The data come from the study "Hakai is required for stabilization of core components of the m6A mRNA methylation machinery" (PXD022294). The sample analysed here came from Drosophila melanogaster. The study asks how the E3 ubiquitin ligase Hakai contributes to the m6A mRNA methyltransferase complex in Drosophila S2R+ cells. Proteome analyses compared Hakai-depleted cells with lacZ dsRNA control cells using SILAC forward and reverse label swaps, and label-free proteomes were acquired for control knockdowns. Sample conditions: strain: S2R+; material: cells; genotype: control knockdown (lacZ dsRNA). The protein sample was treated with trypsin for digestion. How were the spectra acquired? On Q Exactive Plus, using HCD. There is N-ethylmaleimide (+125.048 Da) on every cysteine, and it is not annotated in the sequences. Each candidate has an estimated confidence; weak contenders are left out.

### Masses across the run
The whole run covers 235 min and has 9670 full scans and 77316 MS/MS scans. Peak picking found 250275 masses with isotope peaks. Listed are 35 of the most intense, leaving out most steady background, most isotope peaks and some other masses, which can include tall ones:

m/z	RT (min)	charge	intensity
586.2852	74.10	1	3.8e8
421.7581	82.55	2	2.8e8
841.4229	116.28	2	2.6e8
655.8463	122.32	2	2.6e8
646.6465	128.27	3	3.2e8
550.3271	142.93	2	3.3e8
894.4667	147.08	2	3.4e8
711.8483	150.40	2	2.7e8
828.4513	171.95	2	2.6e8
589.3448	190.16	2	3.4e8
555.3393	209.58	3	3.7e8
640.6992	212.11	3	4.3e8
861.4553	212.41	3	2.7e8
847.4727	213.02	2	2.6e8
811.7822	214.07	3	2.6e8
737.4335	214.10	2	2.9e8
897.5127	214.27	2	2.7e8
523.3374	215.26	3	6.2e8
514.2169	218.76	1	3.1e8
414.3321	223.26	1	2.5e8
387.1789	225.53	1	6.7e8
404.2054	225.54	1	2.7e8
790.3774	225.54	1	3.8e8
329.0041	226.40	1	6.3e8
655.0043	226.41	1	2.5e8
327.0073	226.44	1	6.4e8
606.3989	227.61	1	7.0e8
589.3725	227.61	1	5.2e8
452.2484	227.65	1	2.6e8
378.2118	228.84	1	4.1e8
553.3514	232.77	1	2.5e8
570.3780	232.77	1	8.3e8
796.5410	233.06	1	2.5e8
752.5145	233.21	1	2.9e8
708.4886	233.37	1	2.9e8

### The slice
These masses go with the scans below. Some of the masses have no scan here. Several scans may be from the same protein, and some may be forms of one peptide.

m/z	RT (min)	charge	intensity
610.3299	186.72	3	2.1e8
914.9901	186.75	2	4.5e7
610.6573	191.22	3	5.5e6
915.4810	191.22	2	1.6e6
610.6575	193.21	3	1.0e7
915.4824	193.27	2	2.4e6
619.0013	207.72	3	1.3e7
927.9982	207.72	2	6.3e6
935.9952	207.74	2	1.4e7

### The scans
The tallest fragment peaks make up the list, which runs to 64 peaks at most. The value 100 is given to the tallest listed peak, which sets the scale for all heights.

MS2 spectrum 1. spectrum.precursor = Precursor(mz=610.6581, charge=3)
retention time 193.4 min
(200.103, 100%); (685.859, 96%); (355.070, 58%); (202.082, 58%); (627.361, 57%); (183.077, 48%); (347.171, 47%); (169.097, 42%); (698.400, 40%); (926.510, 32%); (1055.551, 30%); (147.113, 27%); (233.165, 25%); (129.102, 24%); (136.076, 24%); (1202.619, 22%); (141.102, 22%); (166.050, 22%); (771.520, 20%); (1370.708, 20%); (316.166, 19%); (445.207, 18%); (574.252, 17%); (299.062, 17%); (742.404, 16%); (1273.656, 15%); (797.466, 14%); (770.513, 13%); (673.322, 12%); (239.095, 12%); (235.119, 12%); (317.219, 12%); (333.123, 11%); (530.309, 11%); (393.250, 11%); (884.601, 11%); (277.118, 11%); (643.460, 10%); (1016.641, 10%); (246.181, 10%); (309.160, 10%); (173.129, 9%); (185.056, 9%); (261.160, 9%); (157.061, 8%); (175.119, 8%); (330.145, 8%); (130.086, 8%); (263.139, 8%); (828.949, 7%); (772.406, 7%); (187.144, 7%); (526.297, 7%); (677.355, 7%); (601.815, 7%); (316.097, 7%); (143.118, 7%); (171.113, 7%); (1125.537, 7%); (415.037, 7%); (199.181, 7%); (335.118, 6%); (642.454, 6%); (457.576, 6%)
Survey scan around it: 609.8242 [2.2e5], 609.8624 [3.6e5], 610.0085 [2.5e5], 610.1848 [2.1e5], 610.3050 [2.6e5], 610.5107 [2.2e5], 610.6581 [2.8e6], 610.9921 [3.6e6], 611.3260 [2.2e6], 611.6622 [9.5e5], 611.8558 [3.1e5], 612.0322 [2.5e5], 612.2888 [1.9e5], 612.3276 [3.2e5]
Interpretation: AQFLPAFEQ[+0.9840]VAPHFVK 0.99
Source protein: FI07923p (Karybeta3, Q9VN44)
Fragment assignments:
(200.103, 100%) b2; (685.859, 96%) y12^2+; (355.070, 58%) ?; (202.082, 58%) ?; (627.361, 57%) y5; (183.077, 48%) b2-NH3; (347.171, 47%) b3; (169.097, 42%) int PA; (698.400, 40%) y6; (926.510, 32%) y8; (1055.551, 30%) y9; (147.113, 27%) y1; (233.165, 25%) int FL-CO; (129.102, 24%) y1-H2O; (136.076, 24%) ?; (1202.619, 22%) y10; (141.102, 22%) int PA-CO; (166.050, 22%) ?; (771.520, 20%) ?; (1370.708, 20%) y12; (316.166, 19%) int PAF; (445.207, 18%) int PAFE; (574.252, 17%) int PAFEQ[+0.9840]; (299.062, 17%) ?; (742.404, 16%) y13^2+; (1273.656, 15%) y11; (797.466, 14%) y7; (770.513, 13%) ?; (673.322, 12%) int PAFEQ[+0.9840]V; (239.095, 12%) ?; (235.119, 12%) int PH; (317.219, 12%) ?; (333.123, 11%) ?; (530.309, 11%) y4; (393.250, 11%) y3; (884.601, 11%) ?; (277.118, 11%) int FE; (643.460, 10%) ?; (1016.641, 10%) ?; (246.181, 10%) y2; (309.160, 10%) ?; (173.129, 9%) ?; (185.056, 9%) ?; (261.160, 9%) int FL; (157.061, 8%) ?; (175.119, 8%) ?; (330.145, 8%) b3-NH3; (130.086, 8%) y1-NH3; (263.139, 8%) ?; (828.949, 7%) ?; (772.406, 7%) ?; (187.144, 7%) ?; (526.297, 7%) ?; (677.355, 7%) ?; (601.815, 7%) y10^2+; (316.097, 7%) ?; (143.118, 7%) int VA-CO; (171.113, 7%) int VA; (1125.537, 7%) ?; (415.037, 7%) ?; (199.181, 7%) ?; (335.118, 6%) ?; (642.454, 6%) ?; (457.576, 6%) ?

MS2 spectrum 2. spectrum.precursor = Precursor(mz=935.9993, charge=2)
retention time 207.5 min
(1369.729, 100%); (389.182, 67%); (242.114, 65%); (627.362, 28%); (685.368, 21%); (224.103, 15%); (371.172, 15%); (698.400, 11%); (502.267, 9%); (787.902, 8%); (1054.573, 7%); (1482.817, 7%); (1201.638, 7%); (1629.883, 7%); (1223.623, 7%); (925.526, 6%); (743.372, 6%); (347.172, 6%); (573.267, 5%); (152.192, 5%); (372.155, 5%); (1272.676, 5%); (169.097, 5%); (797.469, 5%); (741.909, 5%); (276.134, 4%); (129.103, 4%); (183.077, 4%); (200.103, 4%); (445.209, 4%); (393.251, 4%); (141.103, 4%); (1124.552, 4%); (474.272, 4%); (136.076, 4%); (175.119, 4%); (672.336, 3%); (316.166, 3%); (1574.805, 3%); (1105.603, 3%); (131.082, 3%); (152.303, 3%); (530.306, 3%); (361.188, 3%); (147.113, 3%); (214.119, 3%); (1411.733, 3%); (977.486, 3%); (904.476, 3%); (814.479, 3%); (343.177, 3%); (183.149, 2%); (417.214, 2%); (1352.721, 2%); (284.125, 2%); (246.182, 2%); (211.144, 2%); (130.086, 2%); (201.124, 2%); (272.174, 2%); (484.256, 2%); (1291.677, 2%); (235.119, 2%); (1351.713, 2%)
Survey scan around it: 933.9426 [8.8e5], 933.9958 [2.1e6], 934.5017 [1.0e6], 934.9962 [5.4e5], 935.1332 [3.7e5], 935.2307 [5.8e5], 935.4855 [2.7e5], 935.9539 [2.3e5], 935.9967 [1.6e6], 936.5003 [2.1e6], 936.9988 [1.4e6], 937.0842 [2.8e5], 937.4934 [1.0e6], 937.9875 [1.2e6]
Relative to scan 1, the neutral mass is about 41.03 Da heavier. Recurring here: scan 1's y1, y2, y3, y4, y5, y6 and y7.
Interpretation: [+42.0106]-AQFLPAFEQVAPHFVK 0.80
Source protein: FI07923p (Karybeta3, Q9VN44), if the peptide is right
Fragment assignments:
(1369.729, 100%) y12; (389.182, 67%) b3; (242.114, 65%) b2; (627.362, 28%) y5; (685.368, 21%) y12^2+; (224.103, 15%) b2-H2O; (371.172, 15%) b3-H2O; (698.400, 11%) y6; (502.267, 9%) b4; (787.902, 8%) ?; (1054.573, 7%) y9; (1482.817, 7%) y13; (1201.638, 7%) y10; (1629.883, 7%) y14; (1223.623, 7%) ?; (925.526, 6%) y8; (743.372, 6%) ?; (347.172, 6%) ?; (573.267, 5%) int PAFEQ; (152.192, 5%) ?; (372.155, 5%) b3-NH3; (1272.676, 5%) y11; (169.097, 5%) int PA; (797.469, 5%) y7; (741.909, 5%) y13^2+; (276.134, 4%) int QF; (129.103, 4%) y1-H2O; (183.077, 4%) ?; (200.103, 4%) ?; (445.209, 4%) int PAFE; (393.251, 4%) y3; (141.103, 4%) int PA-CO; (1124.552, 4%) ?; (474.272, 4%) a4; (136.076, 4%) ?; (175.119, 4%) ?; (672.336, 3%) int PAFEQV; (316.166, 3%) int PAF; (1574.805, 3%) ?; (1105.603, 3%) ?; (131.082, 3%) ?; (152.303, 3%) ?; (530.306, 3%) y4; (361.188, 3%) a3; (147.113, 3%) y1; (214.119, 3%) a2; (1411.733, 3%) ?; (977.486, 3%) ?; (904.476, 3%) ?; (814.479, 3%) ?; (343.177, 3%) ?; (183.149, 2%) int LP-CO; (417.214, 2%) ?; (1352.721, 2%) y12-H2O isotope; (284.125, 2%) ?; (246.182, 2%) y2; (211.144, 2%) int LP; (130.086, 2%) y1-NH3; (201.124, 2%) ?; (272.174, 2%) ?; (484.256, 2%) b4-H2O; (1291.677, 2%) ?; (235.119, 2%) int PH; (1351.713, 2%) y12-H2O

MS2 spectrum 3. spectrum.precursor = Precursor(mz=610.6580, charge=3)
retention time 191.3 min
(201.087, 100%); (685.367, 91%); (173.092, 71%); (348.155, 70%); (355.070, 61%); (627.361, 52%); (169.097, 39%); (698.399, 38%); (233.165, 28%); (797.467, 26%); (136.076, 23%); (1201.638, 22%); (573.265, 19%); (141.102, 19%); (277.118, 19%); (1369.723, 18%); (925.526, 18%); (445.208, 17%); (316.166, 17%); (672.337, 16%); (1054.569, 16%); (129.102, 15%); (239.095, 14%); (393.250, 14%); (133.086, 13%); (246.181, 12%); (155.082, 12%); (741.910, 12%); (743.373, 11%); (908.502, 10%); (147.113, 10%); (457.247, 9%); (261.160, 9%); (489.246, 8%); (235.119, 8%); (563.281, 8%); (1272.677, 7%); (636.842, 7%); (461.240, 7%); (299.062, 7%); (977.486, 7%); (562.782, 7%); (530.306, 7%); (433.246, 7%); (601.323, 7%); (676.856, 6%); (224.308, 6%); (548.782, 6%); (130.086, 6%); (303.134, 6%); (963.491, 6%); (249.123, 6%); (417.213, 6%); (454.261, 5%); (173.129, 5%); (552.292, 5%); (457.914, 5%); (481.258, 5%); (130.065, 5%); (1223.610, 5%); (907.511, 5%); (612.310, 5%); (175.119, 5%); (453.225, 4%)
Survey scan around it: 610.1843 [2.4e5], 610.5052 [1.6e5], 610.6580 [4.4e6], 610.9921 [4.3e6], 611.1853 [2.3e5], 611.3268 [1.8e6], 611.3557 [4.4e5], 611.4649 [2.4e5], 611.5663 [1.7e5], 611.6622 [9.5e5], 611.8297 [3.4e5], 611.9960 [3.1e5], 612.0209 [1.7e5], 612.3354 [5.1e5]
Same precursor as scan 1, but 2 min earlier. A modification may sit on another residue here, which would move the fragments between the two sites. Shared peaks include scan 1's y1, y2, y3, y4, y5, y6 and y7.
Interpretation: AQ[+0.9840]FLPAFEQVAPHFVK 0.98
Source protein: FI07923p (Karybeta3, Q9VN44)
Fragment assignments:
(201.087, 100%) b2; (685.367, 91%) y12^2+; (173.092, 71%) a2; (348.155, 70%) b3; (355.070, 61%) ?; (627.361, 52%) y5; (169.097, 39%) int PA; (698.399, 38%) y6; (233.165, 28%) int FL-CO; (797.467, 26%) y7; (136.076, 23%) ?; (1201.638, 22%) y10; (573.265, 19%) int PAFEQ; (141.102, 19%) int PA-CO; (277.118, 19%) int Q[+0.9840]F; (1369.723, 18%) y12; (925.526, 18%) y8; (445.208, 17%) int PAFE; (316.166, 17%) int PAF; (672.337, 16%) int PAFEQV; (1054.569, 16%) y9; (129.102, 15%) y1-H2O; (239.095, 14%) ?; (393.250, 14%) y3; (133.086, 13%) ?; (246.181, 12%) y2; (155.082, 12%) ?; (741.910, 12%) y13^2+; (743.373, 11%) ?; (908.502, 10%) y8-NH3; (147.113, 10%) y1; (457.247, 9%) ?; (261.160, 9%) int FL; (489.246, 8%) ?; (235.119, 8%) int PH; (563.281, 8%) ?; (1272.677, 7%) y11; (636.842, 7%) y11^2+; (461.240, 7%) b4; (299.062, 7%) ?; (977.486, 7%) ?; (562.782, 7%) ?; (530.306, 7%) y4; (433.246, 7%) a4; (601.323, 7%) y10^2+; (676.856, 6%) y12-NH3^2+; (224.308, 6%) ?; (548.782, 6%) ?; (130.086, 6%) y1-NH3; (303.134, 6%) ?; (963.491, 6%) ?; (249.123, 6%) int Q[+0.9840]F-CO; (417.213, 6%) ?; (454.261, 5%) ?; (173.129, 5%) ?; (552.292, 5%) ?; (457.914, 5%) ?; (481.258, 5%) int PHFV; (130.065, 5%) ?; (1223.610, 5%) ?; (907.511, 5%) ?; (612.310, 5%) ?; (175.119, 5%) ?; (453.225, 4%) int APHF

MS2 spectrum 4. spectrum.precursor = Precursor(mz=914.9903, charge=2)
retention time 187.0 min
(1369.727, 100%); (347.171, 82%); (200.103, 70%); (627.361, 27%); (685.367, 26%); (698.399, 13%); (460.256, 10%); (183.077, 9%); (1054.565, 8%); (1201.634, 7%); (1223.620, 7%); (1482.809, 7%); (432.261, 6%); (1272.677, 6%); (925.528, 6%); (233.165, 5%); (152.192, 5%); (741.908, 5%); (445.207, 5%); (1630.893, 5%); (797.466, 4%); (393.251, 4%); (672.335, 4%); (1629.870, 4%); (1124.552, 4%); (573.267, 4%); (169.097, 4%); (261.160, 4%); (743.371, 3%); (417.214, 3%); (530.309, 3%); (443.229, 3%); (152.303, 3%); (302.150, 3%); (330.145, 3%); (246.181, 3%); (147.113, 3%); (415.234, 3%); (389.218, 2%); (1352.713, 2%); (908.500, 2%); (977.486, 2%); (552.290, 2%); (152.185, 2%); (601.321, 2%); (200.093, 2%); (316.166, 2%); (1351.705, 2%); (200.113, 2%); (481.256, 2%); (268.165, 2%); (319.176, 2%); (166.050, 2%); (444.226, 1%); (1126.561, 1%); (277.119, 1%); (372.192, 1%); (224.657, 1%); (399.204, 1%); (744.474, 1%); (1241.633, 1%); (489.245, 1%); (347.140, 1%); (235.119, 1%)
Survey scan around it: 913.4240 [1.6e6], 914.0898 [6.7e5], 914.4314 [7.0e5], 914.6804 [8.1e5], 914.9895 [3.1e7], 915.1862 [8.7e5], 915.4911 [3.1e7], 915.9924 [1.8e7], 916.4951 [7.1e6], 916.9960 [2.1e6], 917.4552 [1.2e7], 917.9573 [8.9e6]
Against scan 3, the neutral mass is about 0.99 Da lighter. Recurring here: scan 3's y8, y9, y10, y10^2+, y11, y12, y12^2+ and y13^2+. Moved by the same mass: that scan's b2 to 200.103, b3 to 347.171, b4 to 460.256.
Interpretation: AQFLPAFEQVAPHFVK 0.99
Source protein: FI07923p (Karybeta3, Q9VN44)
Fragment assignments:
(1369.727, 100%) y12; (347.171, 82%) b3; (200.103, 70%) b2; (627.361, 27%) y5; (685.367, 26%) y12^2+; (698.399, 13%) y6; (460.256, 10%) b4; (183.077, 9%) b2-NH3; (1054.565, 8%) y9; (1201.634, 7%) y10; (1223.620, 7%) ?; (1482.809, 7%) y13; (432.261, 6%) a4; (1272.677, 6%) y11; (925.528, 6%) y8; (233.165, 5%) int FL-CO; (152.192, 5%) ?; (741.908, 5%) y13^2+; (445.207, 5%) int PAFE; (1630.893, 5%) ?; (797.466, 4%) y7; (393.251, 4%) y3; (672.335, 4%) int PAFEQV; (1629.870, 4%) y14; (1124.552, 4%) ?; (573.267, 4%) int PAFEQ; (169.097, 4%) int PA; (261.160, 4%) int FL; (743.371, 3%) ?; (417.214, 3%) ?; (530.309, 3%) y4; (443.229, 3%) b4-NH3; (152.303, 3%) ?; (302.150, 3%) ?; (330.145, 3%) b3-NH3; (246.181, 3%) y2; (147.113, 3%) y1; (415.234, 3%) ?; (389.218, 2%) int QFL; (1352.713, 2%) y12-H2O isotope; (908.500, 2%) y8-NH3; (977.486, 2%) ?; (552.290, 2%) ?; (152.185, 2%) ?; (601.321, 2%) y10^2+; (200.093, 2%) ?; (316.166, 2%) int PAF; (1351.705, 2%) y12-H2O; (200.113, 2%) ?; (481.256, 2%) int PHFV; (268.165, 2%) int VAP; (319.176, 2%) a3; (166.050, 2%) ?; (444.226, 1%) ?; (1126.561, 1%) ?; (277.119, 1%) int FE; (372.192, 1%) ?; (224.657, 1%) ?; (399.204, 1%) ?; (744.474, 1%) ?; (1241.633, 1%) ?; (489.245, 1%) ?; (347.140, 1%) ?; (235.119, 1%) int PH

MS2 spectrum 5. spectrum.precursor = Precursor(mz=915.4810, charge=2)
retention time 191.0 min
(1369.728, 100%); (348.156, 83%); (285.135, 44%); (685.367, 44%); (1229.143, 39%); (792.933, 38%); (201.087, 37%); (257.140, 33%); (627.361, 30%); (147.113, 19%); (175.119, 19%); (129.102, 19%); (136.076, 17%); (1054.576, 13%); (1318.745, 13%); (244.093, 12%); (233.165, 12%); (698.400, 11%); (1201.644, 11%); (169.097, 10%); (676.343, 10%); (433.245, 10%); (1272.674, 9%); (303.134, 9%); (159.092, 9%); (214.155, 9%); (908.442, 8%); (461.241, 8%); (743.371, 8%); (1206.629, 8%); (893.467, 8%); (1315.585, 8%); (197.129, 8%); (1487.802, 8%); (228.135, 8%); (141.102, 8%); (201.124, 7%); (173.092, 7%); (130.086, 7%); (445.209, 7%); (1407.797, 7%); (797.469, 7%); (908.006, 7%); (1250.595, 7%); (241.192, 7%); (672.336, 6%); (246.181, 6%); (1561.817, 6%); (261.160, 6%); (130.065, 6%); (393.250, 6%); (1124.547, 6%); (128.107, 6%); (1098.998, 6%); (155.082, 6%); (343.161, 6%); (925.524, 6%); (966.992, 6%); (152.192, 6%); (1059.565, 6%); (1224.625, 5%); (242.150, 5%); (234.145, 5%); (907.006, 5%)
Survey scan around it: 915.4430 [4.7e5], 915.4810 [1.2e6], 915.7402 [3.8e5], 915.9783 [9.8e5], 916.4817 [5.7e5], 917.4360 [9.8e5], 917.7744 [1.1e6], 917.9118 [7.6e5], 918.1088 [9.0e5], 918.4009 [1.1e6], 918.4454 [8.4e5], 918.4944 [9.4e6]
The same neutral mass as scan 3, at another charge and at about the same time. Shared peaks include that scan's y6, y7, y8, y9, y10, y11, y12 and y12^2+.
Interpretation: AQ[+0.9840]FLPAFEQVAPHFVK 0.98
Source protein: FI07923p (Karybeta3, Q9VN44)
Fragment assignments:
(1369.728, 100%) y12; (348.156, 83%) b3; (285.135, 44%) int HF; (685.367, 44%) y12^2+; (1229.143, 39%) ?; (792.933, 38%) ?; (201.087, 37%) b2; (257.140, 33%) int HF-CO; (627.361, 30%) y5; (147.113, 19%) y1; (175.119, 19%) ?; (129.102, 19%) y1-H2O; (136.076, 17%) ?; (1054.576, 13%) y9; (1318.745, 13%) ?; (244.093, 12%) ?; (233.165, 12%) int FL-CO; (698.400, 11%) y6; (1201.644, 11%) y10; (169.097, 10%) int PA; (676.343, 10%) ?; (433.245, 10%) a4; (1272.674, 9%) y11; (303.134, 9%) ?; (159.092, 9%) ?; (214.155, 9%) ?; (908.442, 8%) ?; (461.241, 8%) b4; (743.371, 8%) ?; (1206.629, 8%) ?; (893.467, 8%) ?; (1315.585, 8%) ?; (197.129, 8%) ?; (1487.802, 8%) ?; (228.135, 8%) int QV; (141.102, 8%) int PA-CO; (201.124, 7%) ?; (173.092, 7%) a2; (130.086, 7%) y1-NH3; (445.209, 7%) int PAFE; (1407.797, 7%) ?; (797.469, 7%) y7; (908.006, 7%) ?; (1250.595, 7%) ?; (241.192, 7%) ?; (672.336, 6%) int PAFEQV; (246.181, 6%) y2; (1561.817, 6%) ?; (261.160, 6%) int FL; (130.065, 6%) ?; (393.250, 6%) y3; (1124.547, 6%) ?; (128.107, 6%) ?; (1098.998, 6%) ?; (155.082, 6%) ?; (343.161, 6%) ?; (925.524, 6%) y8; (966.992, 6%) ?; (152.192, 6%) ?; (1059.565, 6%) ?; (1224.625, 5%) ?; (242.150, 5%) ?; (234.145, 5%) ?; (907.006, 5%) ?

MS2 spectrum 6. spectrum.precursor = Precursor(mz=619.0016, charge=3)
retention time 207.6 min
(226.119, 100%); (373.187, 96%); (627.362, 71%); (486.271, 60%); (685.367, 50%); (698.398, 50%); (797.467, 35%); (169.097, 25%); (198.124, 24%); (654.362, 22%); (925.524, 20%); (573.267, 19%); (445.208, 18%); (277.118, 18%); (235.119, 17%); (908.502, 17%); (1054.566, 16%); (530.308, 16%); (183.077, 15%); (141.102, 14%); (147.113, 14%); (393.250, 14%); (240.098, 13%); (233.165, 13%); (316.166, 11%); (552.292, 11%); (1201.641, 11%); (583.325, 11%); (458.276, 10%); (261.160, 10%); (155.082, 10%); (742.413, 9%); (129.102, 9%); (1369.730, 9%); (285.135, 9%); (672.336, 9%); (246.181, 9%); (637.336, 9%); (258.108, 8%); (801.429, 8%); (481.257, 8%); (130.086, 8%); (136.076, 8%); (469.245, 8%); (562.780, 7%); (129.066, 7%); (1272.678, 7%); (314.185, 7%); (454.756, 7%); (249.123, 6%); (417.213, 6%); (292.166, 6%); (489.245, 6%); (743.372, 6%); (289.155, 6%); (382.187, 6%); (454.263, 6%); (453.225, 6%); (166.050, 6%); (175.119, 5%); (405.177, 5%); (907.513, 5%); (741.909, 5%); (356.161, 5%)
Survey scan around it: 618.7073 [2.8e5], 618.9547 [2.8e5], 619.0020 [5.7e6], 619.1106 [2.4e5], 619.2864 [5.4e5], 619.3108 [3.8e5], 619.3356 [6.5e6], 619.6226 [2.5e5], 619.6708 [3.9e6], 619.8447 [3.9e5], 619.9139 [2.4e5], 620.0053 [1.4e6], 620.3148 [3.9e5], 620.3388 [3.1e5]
Relative to scan 4, this peptide measures about 26.02 Da heavier. Shared peaks include that scan's y7, y8, y9, y10, y11, y12, y12^2+ and y13^2+. Moved by the same mass: scan 4's b2 to 226.119, b3 to 373.187, b4 to 486.271.
Interpretation: [+26.0157]-AQFLPAFEQVAPHFVK 0.90
Source protein: FI07923p (Karybeta3, Q9VN44)
Fragment assignments:
(226.119, 100%) b2; (373.187, 96%) b3; (627.362, 71%) y5; (486.271, 60%) b4; (685.367, 50%) y12^2+; (698.398, 50%) y6; (797.467, 35%) y7; (169.097, 25%) int PA; (198.124, 24%) a2; (654.362, 22%) b6; (925.524, 20%) y8; (573.267, 19%) int PAFEQ; (445.208, 18%) int PAFE; (277.118, 18%) int FE; (235.119, 17%) int PH; (908.502, 17%) y8-NH3; (1054.566, 16%) y9; (530.308, 16%) y4; (183.077, 15%) ?; (141.102, 14%) int PA-CO; (147.113, 14%) y1; (393.250, 14%) y3; (240.098, 13%) int EQ-H2O; (233.165, 13%) int FL-CO; (316.166, 11%) int PAF; (552.292, 11%) ?; (1201.641, 11%) y10; (583.325, 11%) b5; (458.276, 10%) a4; (261.160, 10%) int FL; (155.082, 10%) ?; (742.413, 9%) y13^2+ isotope; (129.102, 9%) y1-H2O; (1369.730, 9%) y12; (285.135, 9%) int HF; (672.336, 9%) int PAFEQV; (246.181, 9%) y2; (637.336, 9%) b6-NH3; (258.108, 8%) int EQ; (801.429, 8%) b7; (481.257, 8%) int PHFV; (130.086, 8%) y1-NH3; (136.076, 8%) ?; (469.245, 8%) b4-NH3; (562.780, 7%) ?; (129.066, 7%) ?; (1272.678, 7%) y11; (314.185, 7%) y5^2+; (454.756, 7%) y8-NH3^2+; (249.123, 6%) int FE-CO; (417.213, 6%) ?; (292.166, 6%) ?; (489.245, 6%) ?; (743.372, 6%) ?; (289.155, 6%) ?; (382.187, 6%) int PHF; (454.263, 6%) ?; (453.225, 6%) int APHF; (166.050, 6%) ?; (175.119, 5%) ?; (405.177, 5%) int FEQ; (907.513, 5%) ?; (741.909, 5%) y13^2+; (356.161, 5%) b3-NH3

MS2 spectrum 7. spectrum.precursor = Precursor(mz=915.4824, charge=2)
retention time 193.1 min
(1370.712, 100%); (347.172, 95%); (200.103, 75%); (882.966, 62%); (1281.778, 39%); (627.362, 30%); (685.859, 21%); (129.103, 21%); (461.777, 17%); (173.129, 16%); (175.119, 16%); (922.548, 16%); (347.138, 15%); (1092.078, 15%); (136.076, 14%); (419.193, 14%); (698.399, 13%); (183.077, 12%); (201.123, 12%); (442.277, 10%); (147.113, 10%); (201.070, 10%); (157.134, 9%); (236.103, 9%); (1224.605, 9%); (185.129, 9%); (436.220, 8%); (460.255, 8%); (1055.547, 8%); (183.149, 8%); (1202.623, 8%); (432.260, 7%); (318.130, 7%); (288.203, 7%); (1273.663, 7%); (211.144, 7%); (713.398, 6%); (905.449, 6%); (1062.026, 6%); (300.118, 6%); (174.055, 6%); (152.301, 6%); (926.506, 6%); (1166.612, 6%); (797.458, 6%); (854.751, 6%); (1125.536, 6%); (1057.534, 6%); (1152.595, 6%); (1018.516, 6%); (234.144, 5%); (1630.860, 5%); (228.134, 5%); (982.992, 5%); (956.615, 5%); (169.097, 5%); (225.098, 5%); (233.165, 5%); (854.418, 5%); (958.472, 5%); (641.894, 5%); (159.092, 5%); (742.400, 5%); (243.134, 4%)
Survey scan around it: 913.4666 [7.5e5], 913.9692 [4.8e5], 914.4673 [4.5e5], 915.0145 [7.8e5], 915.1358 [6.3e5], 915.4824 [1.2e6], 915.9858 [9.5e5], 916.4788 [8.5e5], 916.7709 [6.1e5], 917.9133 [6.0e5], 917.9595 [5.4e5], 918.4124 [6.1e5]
Same neutral mass as scan 3, at another charge, but 2 min later. A modification may sit on another residue here, which would move the fragments between the two sites. Recurring here: scan 3's y1, y5 and y6.
Interpretation: AQFLPAFEQ[+0.9840]VAPHFVK 0.98
Source protein: FI07923p (Karybeta3, Q9VN44)
Fragment assignments:
(1370.712, 100%) y12; (347.172, 95%) b3; (200.103, 75%) b2; (882.966, 62%) ?; (1281.778, 39%) ?; (627.362, 30%) y5; (685.859, 21%) y12^2+; (129.103, 21%) y1-H2O; (461.777, 17%) ?; (173.129, 16%) ?; (175.119, 16%) ?; (922.548, 16%) ?; (347.138, 15%) ?; (1092.078, 15%) ?; (136.076, 14%) ?; (419.193, 14%) ?; (698.399, 13%) y6; (183.077, 12%) b2-NH3; (201.123, 12%) ?; (442.277, 10%) ?; (147.113, 10%) y1; (201.070, 10%) ?; (157.134, 9%) ?; (236.103, 9%) ?; (1224.605, 9%) ?; (185.129, 9%) ?; (436.220, 8%) ?; (460.255, 8%) b4; (1055.547, 8%) y9; (183.149, 8%) int LP-CO; (1202.623, 8%) y10; (432.260, 7%) a4; (318.130, 7%) ?; (288.203, 7%) ?; (1273.663, 7%) y11; (211.144, 7%) int LP; (713.398, 6%) ?; (905.449, 6%) ?; (1062.026, 6%) ?; (300.118, 6%) ?; (174.055, 6%) ?; (152.301, 6%) ?; (926.506, 6%) y8; (1166.612, 6%) ?; (797.458, 6%) ?; (854.751, 6%) ?; (1125.536, 6%) ?; (1057.534, 6%) ?; (1152.595, 6%) ?; (1018.516, 6%) ?; (234.144, 5%) ?; (1630.860, 5%) y14; (228.134, 5%) ?; (982.992, 5%) ?; (956.615, 5%) ?; (169.097, 5%) int PA; (225.098, 5%) ?; (233.165, 5%) ?; (854.418, 5%) ?; (958.472, 5%) ?; (641.894, 5%) ?; (159.092, 5%) ?; (742.400, 5%) y13^2+; (243.134, 4%) ?

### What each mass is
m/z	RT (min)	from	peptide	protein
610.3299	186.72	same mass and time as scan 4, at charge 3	AQFLPAFEQVAPHFVK	Karybeta3
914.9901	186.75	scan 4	AQFLPAFEQVAPHFVK	Karybeta3
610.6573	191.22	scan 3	AQ[+0.9840]FLPAFEQVAPHFVK	Karybeta3
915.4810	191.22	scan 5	AQ[+0.9840]FLPAFEQVAPHFVK	Karybeta3
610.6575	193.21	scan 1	AQFLPAFEQ[+0.9840]VAPHFVK	Karybeta3
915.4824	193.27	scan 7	AQFLPAFEQ[+0.9840]VAPHFVK	Karybeta3
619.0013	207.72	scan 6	[+26.0157]-AQFLPAFEQVAPHFVK	Karybeta3
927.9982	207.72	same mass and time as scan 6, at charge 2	[+26.0157]-AQFLPAFEQVAPHFVK	Karybeta3
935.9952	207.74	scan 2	[+42.0106]-AQFLPAFEQVAPHFVK (uncertain)	Karybeta3, if the peptide is right